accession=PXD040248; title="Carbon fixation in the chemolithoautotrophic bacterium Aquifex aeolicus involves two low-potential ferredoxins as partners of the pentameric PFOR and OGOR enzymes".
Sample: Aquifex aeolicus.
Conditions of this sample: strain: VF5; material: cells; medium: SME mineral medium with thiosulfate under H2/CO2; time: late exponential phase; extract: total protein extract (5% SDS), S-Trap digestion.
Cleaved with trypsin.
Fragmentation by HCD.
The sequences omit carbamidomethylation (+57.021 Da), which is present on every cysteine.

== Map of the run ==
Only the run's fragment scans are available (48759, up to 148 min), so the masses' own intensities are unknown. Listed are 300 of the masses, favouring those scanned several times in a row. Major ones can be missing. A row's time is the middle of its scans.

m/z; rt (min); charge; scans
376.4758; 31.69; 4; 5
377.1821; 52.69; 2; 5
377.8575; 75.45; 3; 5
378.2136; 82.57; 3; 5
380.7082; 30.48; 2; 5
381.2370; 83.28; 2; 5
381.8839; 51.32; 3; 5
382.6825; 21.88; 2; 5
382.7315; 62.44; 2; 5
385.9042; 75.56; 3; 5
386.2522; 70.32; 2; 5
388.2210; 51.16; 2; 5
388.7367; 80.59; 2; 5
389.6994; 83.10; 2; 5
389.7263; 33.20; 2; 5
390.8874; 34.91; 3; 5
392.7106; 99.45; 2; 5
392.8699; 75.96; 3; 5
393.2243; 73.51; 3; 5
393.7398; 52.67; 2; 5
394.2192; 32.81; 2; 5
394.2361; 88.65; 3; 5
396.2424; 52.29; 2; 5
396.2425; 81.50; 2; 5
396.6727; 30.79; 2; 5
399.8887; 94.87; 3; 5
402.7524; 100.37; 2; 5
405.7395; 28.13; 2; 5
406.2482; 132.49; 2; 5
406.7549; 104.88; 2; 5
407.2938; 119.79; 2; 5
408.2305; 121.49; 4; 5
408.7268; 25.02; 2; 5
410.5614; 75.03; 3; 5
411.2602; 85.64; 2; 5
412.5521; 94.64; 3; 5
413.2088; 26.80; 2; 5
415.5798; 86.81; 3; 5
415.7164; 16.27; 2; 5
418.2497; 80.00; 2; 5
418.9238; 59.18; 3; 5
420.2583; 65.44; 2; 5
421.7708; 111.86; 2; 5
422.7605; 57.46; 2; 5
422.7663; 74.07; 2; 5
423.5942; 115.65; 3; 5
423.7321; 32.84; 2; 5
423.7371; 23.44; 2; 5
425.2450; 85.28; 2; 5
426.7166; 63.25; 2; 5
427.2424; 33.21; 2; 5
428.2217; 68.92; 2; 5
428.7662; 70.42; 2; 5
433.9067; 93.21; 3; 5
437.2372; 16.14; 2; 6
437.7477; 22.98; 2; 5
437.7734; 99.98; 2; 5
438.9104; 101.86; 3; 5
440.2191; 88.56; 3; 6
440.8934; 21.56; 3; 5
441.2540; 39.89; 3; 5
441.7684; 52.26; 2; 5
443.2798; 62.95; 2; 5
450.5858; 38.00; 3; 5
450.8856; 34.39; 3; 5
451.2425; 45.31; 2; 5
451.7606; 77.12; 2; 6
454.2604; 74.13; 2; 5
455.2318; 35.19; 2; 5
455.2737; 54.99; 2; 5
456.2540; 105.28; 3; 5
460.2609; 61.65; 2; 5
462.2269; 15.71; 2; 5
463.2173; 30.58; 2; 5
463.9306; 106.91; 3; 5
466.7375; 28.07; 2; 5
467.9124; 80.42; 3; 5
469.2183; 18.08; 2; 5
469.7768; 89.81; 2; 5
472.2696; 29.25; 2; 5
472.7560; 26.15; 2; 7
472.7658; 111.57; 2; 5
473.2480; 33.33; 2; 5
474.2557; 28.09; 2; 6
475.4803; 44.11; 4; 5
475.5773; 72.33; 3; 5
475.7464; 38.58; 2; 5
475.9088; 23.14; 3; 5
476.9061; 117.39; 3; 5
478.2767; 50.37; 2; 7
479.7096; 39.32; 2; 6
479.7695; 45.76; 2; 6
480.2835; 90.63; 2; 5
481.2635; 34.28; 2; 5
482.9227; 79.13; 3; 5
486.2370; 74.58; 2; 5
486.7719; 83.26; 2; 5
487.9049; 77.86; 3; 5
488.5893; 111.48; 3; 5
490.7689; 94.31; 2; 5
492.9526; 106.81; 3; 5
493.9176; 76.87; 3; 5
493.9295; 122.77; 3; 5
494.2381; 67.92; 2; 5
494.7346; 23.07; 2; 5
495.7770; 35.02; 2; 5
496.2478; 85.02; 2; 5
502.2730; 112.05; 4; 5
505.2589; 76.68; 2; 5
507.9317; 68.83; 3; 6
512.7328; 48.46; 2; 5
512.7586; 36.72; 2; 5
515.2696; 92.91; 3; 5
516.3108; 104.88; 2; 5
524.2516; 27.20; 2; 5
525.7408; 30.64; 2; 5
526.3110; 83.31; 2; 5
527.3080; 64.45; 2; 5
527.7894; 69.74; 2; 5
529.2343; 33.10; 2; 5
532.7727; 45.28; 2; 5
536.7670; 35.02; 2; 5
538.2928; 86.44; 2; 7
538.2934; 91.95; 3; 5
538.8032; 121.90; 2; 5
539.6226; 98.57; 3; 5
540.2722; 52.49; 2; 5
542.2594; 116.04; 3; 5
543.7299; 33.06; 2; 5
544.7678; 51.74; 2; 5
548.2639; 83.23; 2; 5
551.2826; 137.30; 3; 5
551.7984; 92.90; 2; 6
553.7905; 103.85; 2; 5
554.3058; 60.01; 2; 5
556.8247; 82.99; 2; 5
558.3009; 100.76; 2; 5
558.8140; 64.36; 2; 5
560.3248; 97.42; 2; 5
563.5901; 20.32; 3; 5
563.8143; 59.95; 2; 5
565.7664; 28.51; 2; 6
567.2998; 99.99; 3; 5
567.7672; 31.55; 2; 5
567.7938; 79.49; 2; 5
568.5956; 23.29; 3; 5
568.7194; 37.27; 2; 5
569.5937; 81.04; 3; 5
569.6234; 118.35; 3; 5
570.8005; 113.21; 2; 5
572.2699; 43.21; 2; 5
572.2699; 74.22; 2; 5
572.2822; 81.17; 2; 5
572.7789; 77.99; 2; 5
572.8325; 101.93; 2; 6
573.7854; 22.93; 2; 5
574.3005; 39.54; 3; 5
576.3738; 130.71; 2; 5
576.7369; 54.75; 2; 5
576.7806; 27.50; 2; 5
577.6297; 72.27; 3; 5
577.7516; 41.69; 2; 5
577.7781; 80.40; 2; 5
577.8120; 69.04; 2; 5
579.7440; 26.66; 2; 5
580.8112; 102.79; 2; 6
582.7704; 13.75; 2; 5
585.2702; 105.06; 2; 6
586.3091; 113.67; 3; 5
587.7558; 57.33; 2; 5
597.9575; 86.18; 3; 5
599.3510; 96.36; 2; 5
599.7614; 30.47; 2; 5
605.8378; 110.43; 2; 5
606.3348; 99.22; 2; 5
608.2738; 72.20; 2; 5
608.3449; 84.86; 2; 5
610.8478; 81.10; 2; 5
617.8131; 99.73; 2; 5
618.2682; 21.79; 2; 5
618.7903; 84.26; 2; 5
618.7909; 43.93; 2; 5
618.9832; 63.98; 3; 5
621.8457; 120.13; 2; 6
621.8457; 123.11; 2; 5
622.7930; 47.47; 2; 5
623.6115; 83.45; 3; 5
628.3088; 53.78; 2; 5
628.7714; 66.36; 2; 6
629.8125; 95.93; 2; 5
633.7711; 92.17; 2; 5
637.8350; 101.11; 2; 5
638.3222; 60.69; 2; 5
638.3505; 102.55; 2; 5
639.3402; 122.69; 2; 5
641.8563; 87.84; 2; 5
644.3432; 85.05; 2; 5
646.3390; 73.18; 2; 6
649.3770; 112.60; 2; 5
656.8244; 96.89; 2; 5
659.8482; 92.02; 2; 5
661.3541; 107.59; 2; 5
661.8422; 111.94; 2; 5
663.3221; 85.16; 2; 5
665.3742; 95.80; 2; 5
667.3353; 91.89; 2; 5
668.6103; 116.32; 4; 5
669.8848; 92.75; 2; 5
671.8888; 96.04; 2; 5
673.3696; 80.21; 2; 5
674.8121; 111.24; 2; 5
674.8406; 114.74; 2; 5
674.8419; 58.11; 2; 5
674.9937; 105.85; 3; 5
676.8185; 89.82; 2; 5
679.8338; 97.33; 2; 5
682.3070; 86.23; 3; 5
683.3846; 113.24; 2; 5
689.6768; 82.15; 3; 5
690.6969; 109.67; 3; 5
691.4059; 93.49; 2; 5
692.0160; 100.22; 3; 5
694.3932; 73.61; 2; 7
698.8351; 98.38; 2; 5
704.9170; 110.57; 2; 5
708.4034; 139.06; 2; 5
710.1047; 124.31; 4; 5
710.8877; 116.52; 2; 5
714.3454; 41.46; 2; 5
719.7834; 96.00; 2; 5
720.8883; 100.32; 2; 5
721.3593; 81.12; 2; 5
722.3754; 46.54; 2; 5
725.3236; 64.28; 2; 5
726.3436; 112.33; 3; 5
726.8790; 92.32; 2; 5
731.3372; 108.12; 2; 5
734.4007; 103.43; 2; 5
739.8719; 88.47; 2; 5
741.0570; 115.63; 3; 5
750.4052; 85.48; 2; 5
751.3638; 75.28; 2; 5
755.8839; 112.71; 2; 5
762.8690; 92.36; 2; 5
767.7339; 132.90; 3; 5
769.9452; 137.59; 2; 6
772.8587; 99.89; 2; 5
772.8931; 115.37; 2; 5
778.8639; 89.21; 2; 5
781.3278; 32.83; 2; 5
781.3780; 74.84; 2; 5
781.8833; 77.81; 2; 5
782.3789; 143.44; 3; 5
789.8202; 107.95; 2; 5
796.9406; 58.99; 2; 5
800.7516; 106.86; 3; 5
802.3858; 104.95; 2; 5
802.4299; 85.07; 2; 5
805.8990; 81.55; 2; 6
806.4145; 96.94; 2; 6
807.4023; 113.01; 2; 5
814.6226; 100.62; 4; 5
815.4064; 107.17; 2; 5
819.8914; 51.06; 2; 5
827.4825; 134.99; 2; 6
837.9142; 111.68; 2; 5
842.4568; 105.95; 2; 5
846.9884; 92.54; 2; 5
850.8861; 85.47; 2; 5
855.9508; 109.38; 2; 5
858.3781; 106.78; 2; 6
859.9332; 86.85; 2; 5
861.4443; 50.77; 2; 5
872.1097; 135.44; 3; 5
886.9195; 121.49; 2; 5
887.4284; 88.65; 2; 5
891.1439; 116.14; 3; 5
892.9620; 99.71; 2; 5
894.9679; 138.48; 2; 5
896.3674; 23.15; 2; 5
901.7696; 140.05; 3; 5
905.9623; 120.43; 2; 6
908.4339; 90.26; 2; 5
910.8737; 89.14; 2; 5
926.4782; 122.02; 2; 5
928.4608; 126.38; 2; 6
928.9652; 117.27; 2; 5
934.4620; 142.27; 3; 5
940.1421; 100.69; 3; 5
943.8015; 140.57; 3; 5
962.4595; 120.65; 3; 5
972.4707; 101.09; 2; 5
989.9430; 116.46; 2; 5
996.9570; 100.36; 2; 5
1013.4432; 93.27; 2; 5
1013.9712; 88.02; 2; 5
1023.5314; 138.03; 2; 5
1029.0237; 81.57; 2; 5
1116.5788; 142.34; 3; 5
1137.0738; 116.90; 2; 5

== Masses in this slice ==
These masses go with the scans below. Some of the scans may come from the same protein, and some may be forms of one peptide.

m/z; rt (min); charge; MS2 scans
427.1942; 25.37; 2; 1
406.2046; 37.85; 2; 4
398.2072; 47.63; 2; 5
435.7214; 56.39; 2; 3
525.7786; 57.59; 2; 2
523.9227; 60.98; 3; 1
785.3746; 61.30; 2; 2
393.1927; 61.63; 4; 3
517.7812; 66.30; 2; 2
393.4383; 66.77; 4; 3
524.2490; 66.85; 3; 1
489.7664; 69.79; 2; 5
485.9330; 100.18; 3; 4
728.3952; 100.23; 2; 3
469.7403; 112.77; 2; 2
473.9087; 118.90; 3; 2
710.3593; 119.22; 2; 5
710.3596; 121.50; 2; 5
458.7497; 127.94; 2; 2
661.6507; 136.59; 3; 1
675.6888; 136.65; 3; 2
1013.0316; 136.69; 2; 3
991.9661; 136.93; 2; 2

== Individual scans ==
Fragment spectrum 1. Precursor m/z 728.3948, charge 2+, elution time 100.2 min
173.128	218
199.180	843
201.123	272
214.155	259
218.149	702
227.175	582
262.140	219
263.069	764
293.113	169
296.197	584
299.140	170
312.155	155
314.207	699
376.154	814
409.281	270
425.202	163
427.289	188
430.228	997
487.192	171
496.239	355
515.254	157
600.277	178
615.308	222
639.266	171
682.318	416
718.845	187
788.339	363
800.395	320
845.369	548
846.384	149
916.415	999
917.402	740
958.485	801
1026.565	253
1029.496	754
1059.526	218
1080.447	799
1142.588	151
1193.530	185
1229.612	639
Fragment ions: 218.149 (y2 +AK), 430.228 (y4 +PD), 682.318 (y6 +HD), 845.369 (y7 +Y), 916.415 (y8 +A), 1029.496 (y9 +L), 515.254 (y9(2+)), 1142.588 (y10 +I), 1229.612 (y11 +S), 615.308 (y11(2+)), 227.175 (b2 +LL), 314.207 (b3 +S), 427.289 (b4 +I), 1026.565 (b9), 201.123 (y2-17), 296.197 (b3-18), 409.281 (b4-18), 199.180 (a2), 487.192 (internal AYHD)
Peptide call: LLSILAYHDPDAK (0.99)
Protein: Cytochrome oxidase d subunit I (cydA, O67370)
Likely also present: M(ox)DLYEYEAYDK (2+), giving 262.140 (y2), 263.069 (b2), 376.154 (b3), 425.202 (y3), 496.239 (y4), 788.339 (y6), 1080.447 (y8), 1193.530 (y9)

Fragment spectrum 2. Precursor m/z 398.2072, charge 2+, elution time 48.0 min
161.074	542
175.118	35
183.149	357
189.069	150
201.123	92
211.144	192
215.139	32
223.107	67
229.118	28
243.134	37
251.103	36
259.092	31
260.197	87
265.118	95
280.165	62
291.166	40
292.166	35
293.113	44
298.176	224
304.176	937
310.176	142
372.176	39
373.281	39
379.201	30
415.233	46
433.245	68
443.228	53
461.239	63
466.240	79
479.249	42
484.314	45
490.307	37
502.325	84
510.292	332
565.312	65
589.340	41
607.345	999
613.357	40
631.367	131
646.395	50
Fragment ions: 310.176 (y2 +YK), 510.292 (y4 +IS), 607.345 (y5 +P), 304.176 (y5(2+)), 189.069 (b2 +GM), 292.166 (y2-18), 379.201 (y3-18), 589.340 (y5-18), 161.074 (a2), 183.149 (internal PI-28), 201.123 (internal IS), 211.144 (internal PI), 223.107 (internal SY-28), 251.103 (internal SY), 280.165 (internal PIS-18), 298.176 (internal PIS), 461.239 (internal PISY)
Peptide call: GMPISYK (0.75)
Protein: DUF302 domain-containing protein (aq_598, O66857), if the peptide is right

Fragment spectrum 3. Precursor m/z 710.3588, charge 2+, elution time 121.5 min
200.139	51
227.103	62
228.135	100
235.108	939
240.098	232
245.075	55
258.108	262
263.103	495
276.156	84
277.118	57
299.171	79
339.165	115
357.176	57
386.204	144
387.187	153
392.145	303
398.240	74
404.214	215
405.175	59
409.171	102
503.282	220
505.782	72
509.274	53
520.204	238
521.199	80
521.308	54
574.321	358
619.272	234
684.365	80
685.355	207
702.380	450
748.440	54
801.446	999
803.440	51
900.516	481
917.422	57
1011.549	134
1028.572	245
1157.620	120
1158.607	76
Fragment ions: 276.156 (y2 +EK), 404.214 (y3 +Q), 503.282 (y4 +V), 574.321 (y5 +A), 702.380 (y6 +Q), 801.446 (y7 +V), 900.516 (y8 +V), 1028.572 (y9 +Q), 1157.620 (y10 +E), 263.103 (b2 +DF), 392.145 (b3 +E), 520.204 (b4 +Q), 619.272 (b5 +V), 386.204 (y3-18), 387.187 (y3-17), 684.365 (y6-18), 685.355 (y6-17), 1011.549 (y9-17), 505.782 (y9-18(2+)), 235.108 (a2), 200.139 (internal QV-28), 228.135 (internal QV), 240.098 (internal EQ-18), 258.108 (internal EQ), 277.118 (internal FE), 299.171 (internal VQA), 339.165 (internal EQV-18), 357.176 (internal EQV), 398.240 (internal VVQA), 405.175 (internal FEQ)
Peptide call: DFEQVVQAVQEK (0.99)
Protein: DUF302 domain-containing protein (aq_598, O66857)

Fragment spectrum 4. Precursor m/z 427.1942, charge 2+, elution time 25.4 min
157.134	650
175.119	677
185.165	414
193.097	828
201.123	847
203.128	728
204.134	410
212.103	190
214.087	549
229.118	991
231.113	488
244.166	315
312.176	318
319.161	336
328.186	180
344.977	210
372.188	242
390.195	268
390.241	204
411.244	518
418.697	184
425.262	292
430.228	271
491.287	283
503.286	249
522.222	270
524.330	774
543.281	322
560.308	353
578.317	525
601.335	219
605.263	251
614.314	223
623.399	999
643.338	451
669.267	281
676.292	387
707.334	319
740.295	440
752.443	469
Fragment ions: 522.222 (y4), 669.267 (y5 +M(ox)), 740.295 (y6 +A), 605.263 (y5-64), 676.292 (y6-64), 157.134 (a2)
Peptide call: LAM(ox)MEDK (0.85); alternatively LAMM(ox)EDK (0.05)
Positional isomers that this scan does not fully resolve.
Protein: Cytochrome oxidase d subunit I (cydA, O67370)
Likely also present: VEVIVHR (2+), giving 175.119 (y1), 229.118 (b2), 312.176 (y2), 328.186 (b3), 411.244 (y3), 524.330 (y4), 623.399 (y5), 752.443 (y6)

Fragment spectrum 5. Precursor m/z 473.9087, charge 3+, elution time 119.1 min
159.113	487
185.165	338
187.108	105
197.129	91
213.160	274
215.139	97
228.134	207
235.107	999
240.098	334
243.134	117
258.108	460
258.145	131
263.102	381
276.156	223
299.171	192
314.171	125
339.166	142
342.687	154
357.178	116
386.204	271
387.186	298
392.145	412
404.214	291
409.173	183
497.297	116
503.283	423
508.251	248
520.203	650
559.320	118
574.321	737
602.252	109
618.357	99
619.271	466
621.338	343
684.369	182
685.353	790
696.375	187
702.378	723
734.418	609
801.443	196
Same neutral mass as scan 3, at another charge, but 2 min earlier. The peaks in common include scan 3's b4, b5, y2, y3, y4, y5, y6 and y7.
Fragment ions: 276.156 (y2 +EK), 404.214 (y3 +Q), 503.283 (y4 +V), 574.321 (y5 +A), 702.378 (y6 +Q), 801.443 (y7 +V), 263.102 (b2 +DF), 392.145 (b3 +E), 520.203 (b4 +Q), 619.271 (b5 +V), 258.145 (y2-18), 386.204 (y3-18), 387.186 (y3-17), 684.369 (y6-18), 685.353 (y6-17), 342.687 (y6-18(2+)), 235.107 (a2), 228.134 (internal QV), 240.098 (internal EQ-18), 258.108 (internal EQ), 299.171 (internal VQA), 339.166 (internal EQV-18), 357.178 (internal EQV)
Peptide call: DFEQVVQAVQEK (0.99)
Protein: DUF302 domain-containing protein (aq_598, O66857)

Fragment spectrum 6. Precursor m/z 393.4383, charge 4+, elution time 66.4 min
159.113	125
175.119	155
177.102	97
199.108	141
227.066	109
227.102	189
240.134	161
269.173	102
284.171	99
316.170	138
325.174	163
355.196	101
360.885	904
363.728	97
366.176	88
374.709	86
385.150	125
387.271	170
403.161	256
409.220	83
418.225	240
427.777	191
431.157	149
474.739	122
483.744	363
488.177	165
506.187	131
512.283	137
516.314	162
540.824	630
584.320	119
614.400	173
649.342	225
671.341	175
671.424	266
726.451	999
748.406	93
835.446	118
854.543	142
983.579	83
Fragment ions: 284.171 (y2 +HK), 512.283 (y4 +EV), 649.342 (y5 +H), 325.174 (y5(2+)), 748.406 (y6 +V), 374.709 (y6(2+)), 835.446 (y7 +S), 418.225 (y7(2+)), 483.744 (y8(2+) +M), 506.187 (b5), 316.170 (y5-18(2+)), 409.220 (y7-18(2+)), 474.739 (y8-18(2+)), 227.066 (b2-18), 431.157 (b4-18), 488.177 (b5-18), 366.176 (internal VHE)
Peptide call: EN(deam)GFGVMSVHEVHK (0.95)
Protein: DUF302 domain-containing protein (aq_598, O66857)

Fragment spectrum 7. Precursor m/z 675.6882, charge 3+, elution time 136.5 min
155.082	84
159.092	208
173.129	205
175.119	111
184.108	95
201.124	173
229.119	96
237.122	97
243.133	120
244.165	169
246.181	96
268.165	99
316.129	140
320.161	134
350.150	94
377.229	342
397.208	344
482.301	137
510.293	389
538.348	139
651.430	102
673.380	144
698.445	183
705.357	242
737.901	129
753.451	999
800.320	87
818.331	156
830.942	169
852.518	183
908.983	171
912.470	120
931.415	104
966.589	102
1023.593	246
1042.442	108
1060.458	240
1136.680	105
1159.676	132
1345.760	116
Fragment ions: 244.165 (y2 +PK), 753.451 (y7), 377.229 (y7(2+)), 852.518 (y8 +V), 316.129 (b2 +WE), 818.331 (b8), 931.415 (b9 +L), 1060.458 (b10 +E), 800.320 (b8-18), 1042.442 (b10-18), 268.165 (internal PGI), 397.208 (internal PGIE), 510.293 (internal PGIEI), 159.092 (imm. W)
Peptide call: WETESGAGLEIVPGIEIPK (0.90)
Protein: Cytochrome oxidase d subunit I (cydA, O67370)

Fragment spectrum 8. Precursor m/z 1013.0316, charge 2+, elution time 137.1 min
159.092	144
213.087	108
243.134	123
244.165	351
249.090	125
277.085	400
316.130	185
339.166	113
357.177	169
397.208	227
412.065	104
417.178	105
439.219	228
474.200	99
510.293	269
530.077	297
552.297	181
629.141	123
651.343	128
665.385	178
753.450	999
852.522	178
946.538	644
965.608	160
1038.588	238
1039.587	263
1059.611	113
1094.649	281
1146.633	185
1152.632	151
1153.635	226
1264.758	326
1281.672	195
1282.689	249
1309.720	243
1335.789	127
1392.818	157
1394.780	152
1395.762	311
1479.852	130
Same neutral mass as scan 7, in a different charge state. Recurring here: that scan's b2, y2, y7 and y8.
Fragment ions: 244.165 (y2 +PK), 753.450 (y7), 852.522 (y8 +V), 965.608 (y9 +I), 1094.649 (y10 +E), 1264.758 (y12 +GL), 1335.789 (y13 +A), 1392.818 (y14 +G), 1479.852 (y15 +S), 316.130 (b2 +WE), 417.178 (b3 +T), 397.208 (internal PGIE), 510.293 (internal PGIEI), 159.092 (imm. W)
Peptide call: WETESGAGLEIVPGIEIPK (0.99)
Protein: Cytochrome oxidase d subunit I (cydA, O67370)

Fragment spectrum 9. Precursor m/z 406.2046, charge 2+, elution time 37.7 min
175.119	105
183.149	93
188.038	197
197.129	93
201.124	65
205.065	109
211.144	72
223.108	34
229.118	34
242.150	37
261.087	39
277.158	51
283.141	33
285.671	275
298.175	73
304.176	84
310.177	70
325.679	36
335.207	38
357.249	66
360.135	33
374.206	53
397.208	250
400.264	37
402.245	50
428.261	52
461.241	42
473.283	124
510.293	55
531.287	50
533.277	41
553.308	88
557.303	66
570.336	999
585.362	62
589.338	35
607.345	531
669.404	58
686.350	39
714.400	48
Fragment ions: 310.177 (y2 +YK), 397.208 (y3 +S), 510.293 (y4 +I), 607.345 (y5 +P), 304.176 (y5(2+)), 205.065 (b2 +GM(ox)), 589.338 (y5-18), 374.206 (precursor-64(2+)), 298.175 (internal PIS), 461.241 (internal PISY)
Peptide call: GM(ox)PISYK (0.99)
Protein: DUF302 domain-containing protein (aq_598, O66857)
Likely also present: AAVPNALR (2+), giving 175.119 (y1), 242.150 (b3), 473.283 (y4), 570.336 (y5), 669.404 (y6)

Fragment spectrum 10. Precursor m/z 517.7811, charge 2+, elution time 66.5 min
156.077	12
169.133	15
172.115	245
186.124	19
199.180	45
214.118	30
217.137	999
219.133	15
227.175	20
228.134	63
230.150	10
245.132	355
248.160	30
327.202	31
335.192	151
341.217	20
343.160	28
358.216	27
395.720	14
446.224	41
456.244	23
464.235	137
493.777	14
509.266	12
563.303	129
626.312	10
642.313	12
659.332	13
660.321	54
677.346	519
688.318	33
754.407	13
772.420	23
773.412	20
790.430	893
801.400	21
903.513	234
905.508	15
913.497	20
Fragment ions: 248.160 (y2 +TK), 335.192 (y3 +S), 464.235 (y4 +E), 563.303 (y5 +V), 677.346 (y6 +N), 790.430 (y7 +I), 395.720 (y7(2+)), 903.513 (y8 +L), 245.132 (b2 +ML), 358.216 (b3 +I), 230.150 (y2-18), 446.224 (y4-18), 659.332 (y6-18), 660.321 (y6-17), 772.420 (y7-18), 217.137 (a2), 509.266 (precursor-17(2+)), 186.124 (internal NV-28), 199.180 (internal LI-28), 214.118 (internal NV), 227.175 (internal LI), 228.134 (internal IN), 327.202 (internal INV), 341.217 (internal LIN), 343.160 (internal NVE), 456.244 (internal INVE)
Peptide call: MLINVESTK (0.99)
Protein: DUF302 domain-containing protein (aq_598, O66857)

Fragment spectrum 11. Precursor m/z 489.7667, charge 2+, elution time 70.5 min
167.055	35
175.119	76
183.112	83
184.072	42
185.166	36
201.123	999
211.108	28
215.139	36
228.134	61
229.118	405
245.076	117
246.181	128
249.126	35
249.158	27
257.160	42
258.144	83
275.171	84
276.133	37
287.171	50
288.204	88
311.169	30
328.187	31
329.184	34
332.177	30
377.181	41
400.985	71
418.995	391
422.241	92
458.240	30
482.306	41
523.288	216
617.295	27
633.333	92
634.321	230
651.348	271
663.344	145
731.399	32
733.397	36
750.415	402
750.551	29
Fragment ions: 275.171 (y2 +QK), 422.241 (y3 +F), 523.288 (y4 +T), 651.348 (y5 +Q), 750.415 (y6 +V), 229.118 (b2 +DL), 328.187 (b3 +V), 257.160 (y2-18), 258.144 (y2-17), 633.333 (y5-18), 634.321 (y5-17), 211.108 (b2-18), 201.123 (a2), 228.134 (internal VQ), 249.126 (internal TF), 276.133 (internal FQ), 311.169 (internal VQT-18), 329.184 (internal VQT), 377.181 (internal QTF)
Peptide call: DLVQTFQK (0.99)
Protein: Cytochrome oxidase d subunit I (cydA, O67370)

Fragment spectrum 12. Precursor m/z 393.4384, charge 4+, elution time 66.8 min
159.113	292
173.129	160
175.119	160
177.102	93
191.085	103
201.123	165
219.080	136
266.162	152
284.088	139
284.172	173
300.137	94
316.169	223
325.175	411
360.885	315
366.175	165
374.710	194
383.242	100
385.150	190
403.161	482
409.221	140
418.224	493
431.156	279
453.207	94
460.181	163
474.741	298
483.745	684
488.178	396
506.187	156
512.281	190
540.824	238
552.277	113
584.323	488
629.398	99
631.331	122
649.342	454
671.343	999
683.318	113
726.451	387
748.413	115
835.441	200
Same precursor as scan 6 and at about the same time. Recurring here: scan 6's y4, y5, y5(2+), y6, y6(2+), y7, y7(2+) and y8(2+).
Fragment ions: 284.172 (y2 +HK), 383.242 (y3 +V), 512.281 (y4 +E), 649.342 (y5 +H), 325.175 (y5(2+)), 748.413 (y6 +V), 374.710 (y6(2+)), 835.441 (y7 +S), 418.224 (y7(2+)), 483.745 (y8(2+) +M), 506.187 (b5), 266.162 (y2-18), 631.331 (y5-18), 316.169 (y5-18(2+)), 409.221 (y7-18(2+)), 474.741 (y8-18(2+)), 284.088 (b3-18), 431.156 (b4-18), 488.178 (b5-18), 191.085 (internal MS-28), 219.080 (internal MS), 366.175 (internal VHE), 453.207 (internal SVHE)
Peptide call: EN(deam)GFGVMSVHEVHK (0.95)
Protein: DUF302 domain-containing protein (aq_598, O66857)

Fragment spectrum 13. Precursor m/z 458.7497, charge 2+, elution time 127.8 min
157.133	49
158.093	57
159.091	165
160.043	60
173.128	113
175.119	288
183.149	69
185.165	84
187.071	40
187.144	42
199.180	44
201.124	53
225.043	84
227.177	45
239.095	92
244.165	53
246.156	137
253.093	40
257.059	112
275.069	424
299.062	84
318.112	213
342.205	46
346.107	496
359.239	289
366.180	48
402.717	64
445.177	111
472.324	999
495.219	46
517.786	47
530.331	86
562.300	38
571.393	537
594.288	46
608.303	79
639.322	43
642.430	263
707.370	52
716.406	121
Fragment ions: 175.119 (y1 +R), 246.156 (y2 +A), 359.239 (y3 +L), 472.324 (y4 +L), 571.393 (y5 +V), 642.430 (y6 +A), 160.043 (b1 +(fo)-M), 275.069 (b2 +D), 346.107 (b3 +A), 445.177 (b4 +V), 158.093 (y1-17), 257.059 (b2-18), 318.112 (a3), 187.071 (internal DA), 199.180 (internal LL-28), 227.177 (internal LL)
Peptide call: (fo)-MDAVLLAR (0.90)
Protein: Cytochrome oxidase d subunit I (cydA, O67370)

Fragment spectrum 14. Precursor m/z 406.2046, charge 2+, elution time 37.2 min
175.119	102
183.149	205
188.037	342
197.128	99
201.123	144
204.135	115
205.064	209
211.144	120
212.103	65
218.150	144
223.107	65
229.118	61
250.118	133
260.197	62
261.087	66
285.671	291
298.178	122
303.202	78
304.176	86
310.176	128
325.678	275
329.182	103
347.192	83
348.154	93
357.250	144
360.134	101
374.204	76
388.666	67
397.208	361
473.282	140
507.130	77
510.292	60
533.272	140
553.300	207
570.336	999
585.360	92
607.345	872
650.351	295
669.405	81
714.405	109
Same precursor as scan 9 and at about the same time. The peaks in common include that scan's b2, y2, y3, y4, y5 and y5(2+).
Fragment ions: 310.176 (y2 +YK), 397.208 (y3 +S), 510.292 (y4 +I), 607.345 (y5 +P), 304.176 (y5(2+)), 205.064 (b2 +GM(ox)), 374.204 (precursor-64(2+)), 298.178 (internal PIS)
Peptide call: GM(ox)PISYK (0.99)
Protein: DUF302 domain-containing protein (aq_598, O66857)

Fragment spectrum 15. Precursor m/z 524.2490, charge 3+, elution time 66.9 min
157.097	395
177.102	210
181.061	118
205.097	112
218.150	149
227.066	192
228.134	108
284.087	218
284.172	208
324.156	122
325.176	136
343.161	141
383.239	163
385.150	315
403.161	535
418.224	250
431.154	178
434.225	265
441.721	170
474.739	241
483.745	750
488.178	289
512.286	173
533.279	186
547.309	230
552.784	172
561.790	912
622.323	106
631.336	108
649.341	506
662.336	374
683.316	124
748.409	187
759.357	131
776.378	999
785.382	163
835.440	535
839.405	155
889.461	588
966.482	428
Same neutral mass as scan 12, at another charge and at about the same time. Recurring here: scan 12's y3, y4, y5, y5(2+), y6, y7, y7(2+) and y8(2+).
Fragment ions: 284.172 (y2 +HK), 383.239 (y3 +V), 512.286 (y4 +E), 649.341 (y5 +H), 325.176 (y5(2+)), 748.409 (y6 +V), 835.440 (y7 +S), 418.224 (y7(2+)), 966.482 (y8 +M), 483.745 (y8(2+)), 533.279 (y9(2+) +V), 561.790 (y10(2+) +G), 631.336 (y5-18), 474.739 (y8-18(2+)), 552.784 (y10-18(2+)), 227.066 (b2-18), 284.087 (b3-18), 431.154 (b4-18), 488.178 (b5-18), 157.097 (internal GV), 177.102 (internal GF-28), 205.097 (internal GF)
Peptide call: EN(deam)GFGVMSVHEVHK (0.90)
Protein: DUF302 domain-containing protein (aq_598, O66857)

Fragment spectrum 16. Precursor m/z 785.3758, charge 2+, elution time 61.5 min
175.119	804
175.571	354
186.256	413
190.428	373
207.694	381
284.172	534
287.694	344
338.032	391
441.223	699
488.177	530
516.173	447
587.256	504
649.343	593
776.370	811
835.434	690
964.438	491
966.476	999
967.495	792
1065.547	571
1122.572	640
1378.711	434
Against scan 6, this peptide measures about 0.99 Da lighter. The peaks in common include that scan's y2, y5 and y7.
Fragment ions: 284.172 (y2 +HK), 649.343 (y5 +HEV), 835.434 (y7 +SV), 966.476 (y8 +M), 1065.547 (y9 +V), 1122.572 (y10 +G), 488.177 (b5-17), 587.256 (b6-17), 776.370 (precursor-18(2+))
Peptide call: ENGFGVMSVHEVHK (0.90)
Protein: DUF302 domain-containing protein (aq_598, O66857)

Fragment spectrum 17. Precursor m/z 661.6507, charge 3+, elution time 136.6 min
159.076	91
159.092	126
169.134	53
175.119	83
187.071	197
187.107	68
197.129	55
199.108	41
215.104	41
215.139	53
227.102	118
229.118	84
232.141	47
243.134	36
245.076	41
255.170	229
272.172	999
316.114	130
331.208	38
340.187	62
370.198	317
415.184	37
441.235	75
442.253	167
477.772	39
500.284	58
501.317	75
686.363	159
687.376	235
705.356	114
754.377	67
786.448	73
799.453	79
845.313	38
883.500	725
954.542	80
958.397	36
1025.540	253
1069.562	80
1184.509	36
Fragment ions: 175.119 (y1 +R), 272.172 (y2 +P), 500.284 (y4 +LD), 686.363 (y5 +W), 799.453 (y6 +L), 1025.540 (y8 +PE), 187.071 (b2 +GE), 316.114 (b3 +E), 415.184 (b4 +V), 845.313 (b8), 958.397 (b9 +L), 1184.509 (b11 +PE), 159.076 (a2), 199.108 (internal PE-28), 215.139 (internal EL-28), 227.102 (internal PE), 229.118 (internal EV), 243.134 (internal EL), 245.076 (internal ED), 340.187 (internal ELP), 754.377 (internal PELWLD), 159.092 (imm. W)
Peptide call: GEEVGEDELPELWLDPR (0.99)
Protein: Cytochrome oxidase d subunit I (cydA, O67370)

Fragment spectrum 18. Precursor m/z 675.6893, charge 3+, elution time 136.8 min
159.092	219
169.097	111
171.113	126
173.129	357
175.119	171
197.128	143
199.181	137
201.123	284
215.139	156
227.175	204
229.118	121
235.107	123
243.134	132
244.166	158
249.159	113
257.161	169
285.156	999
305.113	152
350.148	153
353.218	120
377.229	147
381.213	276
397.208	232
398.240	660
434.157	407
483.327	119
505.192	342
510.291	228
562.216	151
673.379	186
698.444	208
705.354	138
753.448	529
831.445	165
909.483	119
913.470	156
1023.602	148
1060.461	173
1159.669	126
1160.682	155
Same precursor as scan 7 and at about the same time. Recurring here: scan 7's b10, y2, y7 and y7(2+).
Fragment ions: 244.166 (y2 +PK), 753.448 (y7), 377.229 (y7(2+)), 1060.461 (b10), 159.092 (imm. W)
Peptide call: WETESGAGLEIVPGIEIPK (0.60)
Protein: Cytochrome oxidase d subunit I (cydA, O67370), if the peptide is right

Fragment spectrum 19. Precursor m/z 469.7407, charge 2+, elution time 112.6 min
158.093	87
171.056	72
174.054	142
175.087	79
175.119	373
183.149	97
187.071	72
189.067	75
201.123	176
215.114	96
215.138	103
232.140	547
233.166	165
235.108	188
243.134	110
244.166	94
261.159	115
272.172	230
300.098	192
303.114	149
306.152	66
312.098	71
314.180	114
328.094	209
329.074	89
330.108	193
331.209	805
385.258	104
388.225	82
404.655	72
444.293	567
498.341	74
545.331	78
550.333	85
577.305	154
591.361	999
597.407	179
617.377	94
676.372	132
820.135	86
Fragment ions: no assignments
Peptide call: not identified

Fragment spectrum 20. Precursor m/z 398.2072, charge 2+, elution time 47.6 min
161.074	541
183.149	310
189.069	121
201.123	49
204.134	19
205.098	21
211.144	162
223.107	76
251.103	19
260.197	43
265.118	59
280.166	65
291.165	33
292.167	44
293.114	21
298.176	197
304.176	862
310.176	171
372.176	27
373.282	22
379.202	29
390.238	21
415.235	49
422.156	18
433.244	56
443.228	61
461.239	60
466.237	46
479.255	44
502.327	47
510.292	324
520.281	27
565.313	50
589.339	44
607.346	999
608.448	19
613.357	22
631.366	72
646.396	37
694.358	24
Against scan 9, the neutral mass is about 15.99 Da lighter. Shared peaks include that scan's y2, y4, y5 and y5(2+). Moved by the same mass: that scan's b2 to 189.069.
Fragment ions: 310.176 (y2 +YK), 510.292 (y4 +IS), 607.346 (y5 +P), 304.176 (y5(2+)), 189.069 (b2 +GM), 292.167 (y2-18), 379.202 (y3-18), 589.339 (y5-18), 161.074 (a2), 183.149 (internal PI-28), 201.123 (internal IS), 211.144 (internal PI), 223.107 (internal SY-28), 251.103 (internal SY), 280.166 (internal PIS-18), 298.176 (internal PIS), 461.239 (internal PISY)
Peptide call: GMPISYK (0.75)
Protein: DUF302 domain-containing protein (aq_598, O66857), if the peptide is right

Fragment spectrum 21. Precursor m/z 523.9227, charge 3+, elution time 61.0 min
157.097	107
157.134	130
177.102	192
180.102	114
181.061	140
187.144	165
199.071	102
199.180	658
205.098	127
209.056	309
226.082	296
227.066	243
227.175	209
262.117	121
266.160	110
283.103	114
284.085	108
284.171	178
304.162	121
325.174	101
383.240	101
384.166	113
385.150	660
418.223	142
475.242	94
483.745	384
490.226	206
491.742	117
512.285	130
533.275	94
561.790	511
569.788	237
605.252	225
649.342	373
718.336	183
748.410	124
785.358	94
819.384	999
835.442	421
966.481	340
Same neutral mass as scan 16, at another charge and at about the same time. Recurring here: scan 16's y2, y5, y7 and y8.
Fragment ions: 284.171 (y2 +HK), 383.240 (y3 +V), 512.285 (y4 +E), 649.342 (y5 +H), 325.174 (y5(2+)), 748.410 (y6 +V), 835.442 (y7 +S), 418.223 (y7(2+)), 966.481 (y8 +M), 483.745 (y8(2+)), 533.275 (y9(2+) +V), 561.790 (y10(2+) +G), 266.160 (y2-18), 226.082 (b2-18), 227.066 (b2-17), 283.103 (b3-18), 284.085 (b3-17), 262.117 (internal GFG)
Peptide call: ENGFGVMSVHEVHK (0.99)
Protein: DUF302 domain-containing protein (aq_598, O66857)
Likely also present: IITLDGEER (2+), giving 227.175 (b2), 304.162 (y2), 490.226 (y4), 605.252 (y5), 718.336 (y6), 819.384 (y7)

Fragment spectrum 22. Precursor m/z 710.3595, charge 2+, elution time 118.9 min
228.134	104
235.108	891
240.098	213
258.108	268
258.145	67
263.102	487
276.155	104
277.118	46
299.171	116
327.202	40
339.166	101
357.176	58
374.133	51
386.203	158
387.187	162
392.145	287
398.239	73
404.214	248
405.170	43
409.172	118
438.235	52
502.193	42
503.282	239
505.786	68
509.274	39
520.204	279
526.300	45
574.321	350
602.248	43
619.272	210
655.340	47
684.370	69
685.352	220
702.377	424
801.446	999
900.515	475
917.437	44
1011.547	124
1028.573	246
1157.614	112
The same neutral mass as scan 5, at another charge and at about the same time. Recurring here: that scan's b4, b5, y2, y3, y4, y5, y6 and y7.
Fragment ions: 276.155 (y2 +EK), 404.214 (y3 +Q), 503.282 (y4 +V), 574.321 (y5 +A), 702.377 (y6 +Q), 801.446 (y7 +V), 900.515 (y8 +V), 1028.573 (y9 +Q), 1157.614 (y10 +E), 263.102 (b2 +DF), 392.145 (b3 +E), 520.204 (b4 +Q), 619.272 (b5 +V), 917.437 (b8 +VQA), 258.145 (y2-18), 386.203 (y3-18), 387.187 (y3-17), 684.370 (y6-18), 685.352 (y6-17), 1011.547 (y9-17), 505.786 (y9-18(2+)), 374.133 (b3-18), 502.193 (b4-18), 602.248 (b5-17), 235.108 (a2), 228.134 (internal QV), 240.098 (internal EQ-18), 258.108 (internal EQ), 277.118 (internal FE), 299.171 (internal VQA), 327.202 (internal QVV), 339.166 (internal EQV-18), 357.176 (internal EQV), 398.239 (internal VVQA)
Peptide call: DFEQVVQAVQEK (0.99)
Protein: DUF302 domain-containing protein (aq_598, O66857)

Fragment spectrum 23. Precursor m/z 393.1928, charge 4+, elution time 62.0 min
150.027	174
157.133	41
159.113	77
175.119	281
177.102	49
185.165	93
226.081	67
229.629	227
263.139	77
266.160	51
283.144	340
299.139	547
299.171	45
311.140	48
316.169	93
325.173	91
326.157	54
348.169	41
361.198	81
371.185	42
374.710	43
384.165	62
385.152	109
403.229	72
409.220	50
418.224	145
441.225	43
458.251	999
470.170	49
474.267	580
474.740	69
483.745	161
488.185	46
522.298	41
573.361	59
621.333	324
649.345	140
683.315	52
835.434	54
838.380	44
Same neutral mass as scan 21, at another charge. Recurring here: scan 21's y5, y5(2+), y7, y7(2+) and y8(2+).
Fragment ions: 649.345 (y5), 325.173 (y5(2+)), 374.710 (y6(2+) +V), 835.434 (y7 +S), 418.224 (y7(2+)), 483.745 (y8(2+) +M), 266.160 (y2-18), 316.169 (y5-18(2+)), 409.220 (y7-18(2+)), 474.740 (y8-18(2+)), 226.081 (b2-18), 488.185 (b5-17)
Peptide call: ENGFGVMSVHEVHK (0.90)
Protein: DUF302 domain-containing protein (aq_598, O66857)

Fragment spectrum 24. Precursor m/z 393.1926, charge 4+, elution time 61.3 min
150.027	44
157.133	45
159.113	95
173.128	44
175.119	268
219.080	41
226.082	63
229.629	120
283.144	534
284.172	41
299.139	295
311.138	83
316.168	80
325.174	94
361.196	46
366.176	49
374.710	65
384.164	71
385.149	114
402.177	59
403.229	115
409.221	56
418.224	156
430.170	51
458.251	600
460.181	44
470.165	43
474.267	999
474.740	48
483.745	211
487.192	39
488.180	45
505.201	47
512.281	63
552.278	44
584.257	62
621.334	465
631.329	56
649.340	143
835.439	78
Same precursor as scan 23. Recurring here: that scan's y5, y5(2+), y6(2+), y7, y7(2+) and y8(2+).
Fragment ions: 284.172 (y2 +HK), 512.281 (y4 +EV), 649.340 (y5 +H), 325.174 (y5(2+)), 374.710 (y6(2+) +V), 835.439 (y7 +S), 418.224 (y7(2+)), 483.745 (y8(2+) +M), 505.201 (b5), 631.329 (y5-18), 316.168 (y5-18(2+)), 409.221 (y7-18(2+)), 474.740 (y8-18(2+)), 226.082 (b2-18), 430.170 (b4-18), 487.192 (b5-18), 488.180 (b5-17), 366.176 (internal VHE)
Peptide call: ENGFGVMSVHEVHK (0.99)
Protein: DUF302 domain-containing protein (aq_598, O66857)

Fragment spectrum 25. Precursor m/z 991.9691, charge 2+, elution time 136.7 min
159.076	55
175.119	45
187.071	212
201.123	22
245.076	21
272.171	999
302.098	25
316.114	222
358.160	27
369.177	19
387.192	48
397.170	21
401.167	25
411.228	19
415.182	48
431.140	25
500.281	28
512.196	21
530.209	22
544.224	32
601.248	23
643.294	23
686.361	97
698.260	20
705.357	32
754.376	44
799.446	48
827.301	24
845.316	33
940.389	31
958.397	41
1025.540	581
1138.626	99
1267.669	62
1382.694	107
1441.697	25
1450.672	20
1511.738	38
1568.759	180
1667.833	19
The same neutral mass as scan 17, in a different charge state and at about the same time. The peaks in common include that scan's b8, b9, y1, y2, y4, y5, y6 and y8.
Fragment ions: 175.119 (y1 +R), 272.171 (y2 +P), 500.281 (y4 +LD), 686.361 (y5 +W), 799.446 (y6 +L), 1025.540 (y8 +PE), 1138.626 (y9 +L), 1267.669 (y10 +E), 1382.694 (y11 +D), 1511.738 (y12 +E), 1568.759 (y13 +G), 1667.833 (y14 +V), 187.071 (b2 +GE), 316.114 (b3 +E), 415.182 (b4 +V), 601.248 (b6 +GE), 845.316 (b8 +DE), 958.397 (b9 +L), 397.170 (b4-18), 698.260 (b7-18), 827.301 (b8-18), 940.389 (b9-18), 159.076 (a2), 245.076 (internal ED), 302.098 (internal GED), 358.160 (internal EEV), 401.167 (internal VGED), 431.140 (internal GEDE), 754.376 (internal PELWLD)
Peptide call: GEEVGEDELPELWLDPR (0.99)
Protein: Cytochrome oxidase d subunit I (cydA, O67370)

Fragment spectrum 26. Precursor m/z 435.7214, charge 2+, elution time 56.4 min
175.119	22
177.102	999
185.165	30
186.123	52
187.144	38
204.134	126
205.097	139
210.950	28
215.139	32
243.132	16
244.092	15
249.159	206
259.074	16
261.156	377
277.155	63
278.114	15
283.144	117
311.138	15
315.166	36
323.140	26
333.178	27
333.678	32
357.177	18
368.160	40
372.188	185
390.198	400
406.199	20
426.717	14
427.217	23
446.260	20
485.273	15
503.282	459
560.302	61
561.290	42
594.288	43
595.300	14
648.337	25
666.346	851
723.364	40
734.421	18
Fragment ions: 204.134 (y2 +GK), 261.156 (y3 +G), 390.198 (y4 +E), 503.282 (y5 +L), 666.346 (y6 +Y), 333.678 (y6(2+)), 205.097 (b2 +GF), 368.160 (b3 +Y), 186.123 (y2-18), 372.188 (y4-18), 485.273 (y5-18), 648.337 (y6-18), 177.102 (a2), 426.717 (precursor-18(2+)), 215.139 (internal LE-28), 243.132 (internal LE), 244.092 (internal EGG), 249.159 (internal YL-28), 277.155 (internal YL), 283.144 (internal FY-28), 311.138 (internal FY), 357.177 (internal LEGG), 406.199 (internal YLE)
Peptide call: GFYLEGGK (0.99)
Protein: Cytochrome oxidase d subunit I (cydA, O67370)

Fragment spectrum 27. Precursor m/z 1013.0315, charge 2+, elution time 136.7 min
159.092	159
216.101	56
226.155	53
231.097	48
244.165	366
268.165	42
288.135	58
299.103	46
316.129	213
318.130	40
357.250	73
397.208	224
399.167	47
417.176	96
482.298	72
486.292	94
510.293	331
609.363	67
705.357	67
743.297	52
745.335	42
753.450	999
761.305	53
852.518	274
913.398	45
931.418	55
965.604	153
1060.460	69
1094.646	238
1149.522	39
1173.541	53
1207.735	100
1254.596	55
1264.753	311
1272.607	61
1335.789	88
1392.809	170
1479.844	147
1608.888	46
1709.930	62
Same precursor as scan 8 and at about the same time. Shared peaks include that scan's y7, y8, y9, y10, y12, y13, y14 and y15.
Fragment ions: 244.165 (y2 +PK), 357.250 (y3 +I), 486.292 (y4 +E), 753.450 (y7 +PGI), 852.518 (y8 +V), 965.604 (y9 +I), 1094.646 (y10 +E), 1207.735 (y11 +L), 1264.753 (y12 +G), 1335.789 (y13 +A), 1392.809 (y14 +G), 1479.844 (y15 +S), 1608.888 (y16 +E), 1709.930 (y17 +T), 316.129 (b2 +WE), 417.176 (b3 +T), 761.305 (b7), 931.418 (b9 +GL), 1060.460 (b10 +E), 1173.541 (b11 +I), 1272.607 (b12 +V), 226.155 (y2-18), 399.167 (b3-18), 743.297 (b7-18), 913.398 (b9-18), 1254.596 (b12-18), 288.135 (a2), 231.097 (internal ET), 268.165 (internal PGI), 318.130 (internal TES), 397.208 (internal PGIE), 510.293 (internal PGIEI), 159.092 (imm. W)
Peptide call: WETESGAGLEIVPGIEIPK (0.99)
Protein: Cytochrome oxidase d subunit I (cydA, O67370)

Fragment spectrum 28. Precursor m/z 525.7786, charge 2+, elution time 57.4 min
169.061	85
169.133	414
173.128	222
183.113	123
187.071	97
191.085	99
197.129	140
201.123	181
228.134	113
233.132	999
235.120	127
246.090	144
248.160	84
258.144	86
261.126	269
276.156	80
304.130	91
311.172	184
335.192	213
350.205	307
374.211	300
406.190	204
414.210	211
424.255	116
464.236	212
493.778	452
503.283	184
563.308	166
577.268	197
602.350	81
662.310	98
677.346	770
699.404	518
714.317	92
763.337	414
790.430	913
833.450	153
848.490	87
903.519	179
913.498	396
Against scan 10, this peptide measures about 15.99 Da heavier. Recurring here: that scan's y2, y3, y4, y5, y6, y7 and y8. Moved by the same mass: scan 10's b2 to 261.126, b3 to 374.211.
Fragment ions: 248.160 (y2 +TK), 335.192 (y3 +S), 464.236 (y4 +E), 563.308 (y5 +V), 677.346 (y6 +N), 790.430 (y7 +I), 903.519 (y8 +L), 261.126 (b2 +M(ox)L), 374.211 (b3 +I), 197.129 (b2-64), 424.255 (b4-64), 233.132 (a2), 493.778 (precursor-64(2+)), 228.134 (internal IN)
Peptide call: M(ox)LINVESTK (0.99)
Protein: DUF302 domain-containing protein (aq_598, O66857)

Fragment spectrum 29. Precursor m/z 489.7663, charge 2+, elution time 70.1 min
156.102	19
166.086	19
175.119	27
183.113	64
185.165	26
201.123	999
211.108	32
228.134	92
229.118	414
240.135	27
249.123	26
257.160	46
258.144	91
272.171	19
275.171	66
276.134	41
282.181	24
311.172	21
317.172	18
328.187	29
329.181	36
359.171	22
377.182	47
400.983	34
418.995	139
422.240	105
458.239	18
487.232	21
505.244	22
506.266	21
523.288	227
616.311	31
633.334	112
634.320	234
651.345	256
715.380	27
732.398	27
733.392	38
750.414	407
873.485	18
Same precursor as scan 11 and at about the same time. Shared peaks include that scan's b2, b3, y2, y3, y4, y5 and y6.
Fragment ions: 275.171 (y2 +QK), 422.240 (y3 +F), 523.288 (y4 +T), 651.345 (y5 +Q), 750.414 (y6 +V), 229.118 (b2 +DL), 328.187 (b3 +V), 257.160 (y2-18), 258.144 (y2-17), 506.266 (y4-17), 633.334 (y5-18), 634.320 (y5-17), 317.172 (y5-18(2+)), 732.398 (y6-18), 733.392 (y6-17), 211.108 (b2-18), 201.123 (a2), 228.134 (internal VQ), 249.123 (internal TF), 276.134 (internal FQ), 311.172 (internal VQT-18), 329.181 (internal VQT), 359.171 (internal QTF-18), 377.182 (internal QTF), 505.244 (internal QTFQ)
Peptide call: DLVQTFQK (0.99)
Protein: Cytochrome oxidase d subunit I (cydA, O67370)

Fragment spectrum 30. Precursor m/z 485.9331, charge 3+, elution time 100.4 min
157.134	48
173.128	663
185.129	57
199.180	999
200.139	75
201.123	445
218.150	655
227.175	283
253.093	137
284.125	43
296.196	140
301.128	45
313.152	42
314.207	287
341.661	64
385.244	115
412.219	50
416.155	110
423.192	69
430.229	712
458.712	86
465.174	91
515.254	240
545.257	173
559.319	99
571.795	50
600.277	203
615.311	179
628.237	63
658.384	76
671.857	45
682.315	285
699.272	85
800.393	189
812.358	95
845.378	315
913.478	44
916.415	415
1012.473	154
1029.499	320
The same neutral mass as scan 1, in a different charge state and at about the same time. Shared peaks include that scan's y2, y4, y6, y7, y8, y9, y9(2+) and y11(2+).
Fragment ions: 218.150 (y2 +AK), 430.229 (y4 +PD), 545.257 (y5 +D), 682.315 (y6 +H), 341.661 (y6(2+)), 845.378 (y7 +Y), 423.192 (y7(2+)), 916.415 (y8 +A), 458.712 (y8(2+)), 1029.499 (y9 +L), 515.254 (y9(2+)), 571.795 (y10(2+) +I), 615.311 (y11(2+) +S), 671.857 (y12(2+) +L), 227.175 (b2 +LL), 314.207 (b3 +S), 200.139 (y2-18), 201.123 (y2-17), 412.219 (y4-18), 1012.473 (y9-17), 296.196 (b3-18), 199.180 (a2), 157.134 (internal LA-28), 185.129 (internal LA), 253.093 (internal HD), 284.125 (internal PDA), 301.128 (internal YH), 385.244 (internal SILA), 416.155 (internal YHD), 465.174 (internal HDPD)
Peptide call: LLSILAYHDPDAK (0.99)
Protein: Cytochrome oxidase d subunit I (cydA, O67370)

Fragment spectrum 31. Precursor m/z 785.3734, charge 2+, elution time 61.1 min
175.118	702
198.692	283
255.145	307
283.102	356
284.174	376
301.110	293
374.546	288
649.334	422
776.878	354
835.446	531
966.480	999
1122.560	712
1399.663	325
The same precursor as scan 16 and at about the same time. The peaks in common include that scan's y2, y5, y7, y8 and y10.
Fragment ions: 284.174 (y2 +HK), 649.334 (y5 +HEV), 835.446 (y7 +SV), 966.480 (y8 +M), 1122.560 (y10 +GV), 301.110 (b3 +ENG), 283.102 (b3-18), 776.878 (precursor-17(2+))
Peptide call: ENGFGVMSVHEVHK (0.90)
Protein: DUF302 domain-containing protein (aq_598, O66857)

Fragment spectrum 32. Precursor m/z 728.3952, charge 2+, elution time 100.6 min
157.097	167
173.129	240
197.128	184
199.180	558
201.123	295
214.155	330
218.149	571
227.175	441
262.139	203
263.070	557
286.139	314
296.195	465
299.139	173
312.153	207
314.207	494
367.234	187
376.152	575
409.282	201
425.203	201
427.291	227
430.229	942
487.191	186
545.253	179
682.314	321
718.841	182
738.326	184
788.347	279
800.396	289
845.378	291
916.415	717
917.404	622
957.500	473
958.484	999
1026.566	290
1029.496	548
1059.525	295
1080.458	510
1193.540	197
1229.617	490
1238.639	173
Same precursor as scan 1 and at about the same time. Shared peaks include scan 1's b9, y2, y4, y6, y7, y8, y9 and y11.
Fragment ions: 218.149 (y2 +AK), 430.229 (y4 +PD), 545.253 (y5 +D), 682.314 (y6 +H), 845.378 (y7 +Y), 916.415 (y8 +A), 1029.496 (y9 +L), 1229.617 (y11 +SI), 227.175 (b2 +LL), 314.207 (b3 +S), 427.291 (b4 +I), 1026.566 (b9), 1238.639 (b11 +PD), 201.123 (y2-17), 296.195 (b3-18), 409.282 (b4-18), 199.180 (a2), 487.191 (internal AYHD)
Peptide call: LLSILAYHDPDAK (0.99)
Protein: Cytochrome oxidase d subunit I (cydA, O67370)

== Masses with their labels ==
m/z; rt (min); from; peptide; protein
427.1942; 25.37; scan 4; LAM(ox)MEDK (site uncertain); cydA
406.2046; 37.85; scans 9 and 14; GM(ox)PISYK; DUF302 domain-containing protein (O66857)
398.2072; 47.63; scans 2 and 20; GMPISYK (uncertain); DUF302 domain-containing protein (O66857), if the peptide is right
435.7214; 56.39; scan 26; GFYLEGGK; cydA
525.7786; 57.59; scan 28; M(ox)LINVESTK; DUF302 domain-containing protein (O66857)
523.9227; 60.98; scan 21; ENGFGVMSVHEVHK; DUF302 domain-containing protein (O66857)
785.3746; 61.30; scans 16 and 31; ENGFGVMSVHEVHK; DUF302 domain-containing protein (O66857)
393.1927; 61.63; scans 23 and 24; ENGFGVMSVHEVHK; DUF302 domain-containing protein (O66857)
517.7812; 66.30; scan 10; MLINVESTK; DUF302 domain-containing protein (O66857)
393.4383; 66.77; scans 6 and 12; EN(deam)GFGVMSVHEVHK; DUF302 domain-containing protein (O66857)
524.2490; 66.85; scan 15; EN(deam)GFGVMSVHEVHK; DUF302 domain-containing protein (O66857)
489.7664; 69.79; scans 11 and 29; DLVQTFQK; cydA
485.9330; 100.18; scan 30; LLSILAYHDPDAK; cydA
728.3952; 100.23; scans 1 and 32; LLSILAYHDPDAK; cydA
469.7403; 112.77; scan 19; unknown; -
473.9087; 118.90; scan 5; DFEQVVQAVQEK; DUF302 domain-containing protein (O66857)
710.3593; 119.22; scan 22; DFEQVVQAVQEK; DUF302 domain-containing protein (O66857)
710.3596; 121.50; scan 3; DFEQVVQAVQEK; DUF302 domain-containing protein (O66857)
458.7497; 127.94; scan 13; (fo)-MDAVLLAR; cydA
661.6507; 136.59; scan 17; GEEVGEDELPELWLDPR; cydA
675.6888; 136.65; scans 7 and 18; WETESGAGLEIVPGIEIPK; cydA
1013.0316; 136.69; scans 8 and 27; WETESGAGLEIVPGIEIPK; cydA
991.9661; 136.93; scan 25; GEEVGEDELPELWLDPR; cydA

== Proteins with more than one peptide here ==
- Scans 1, 4, 7, 8, 11, 13, 17, 25, 26, 27, 29, 30 and 32: 7 peptides of Cytochrome oxidase d subunit I (cydA, O67370). These scans cover residues 1-8, 159-166, 254-292, 298-305 and 309-325 of its 468 residues. Scan 18 may belong here too.
- Scans 3, 5, 6, 9, 10, 12, 14, 15, 16, 21, 22, 23, 24, 28 and 31: 4 peptides of DUF302 domain-containing protein (aq_598, O66857). These scans cover residues 4-24, 27-40 and 46-52 of its 130 residues. Scans 2 and 20 may belong here too.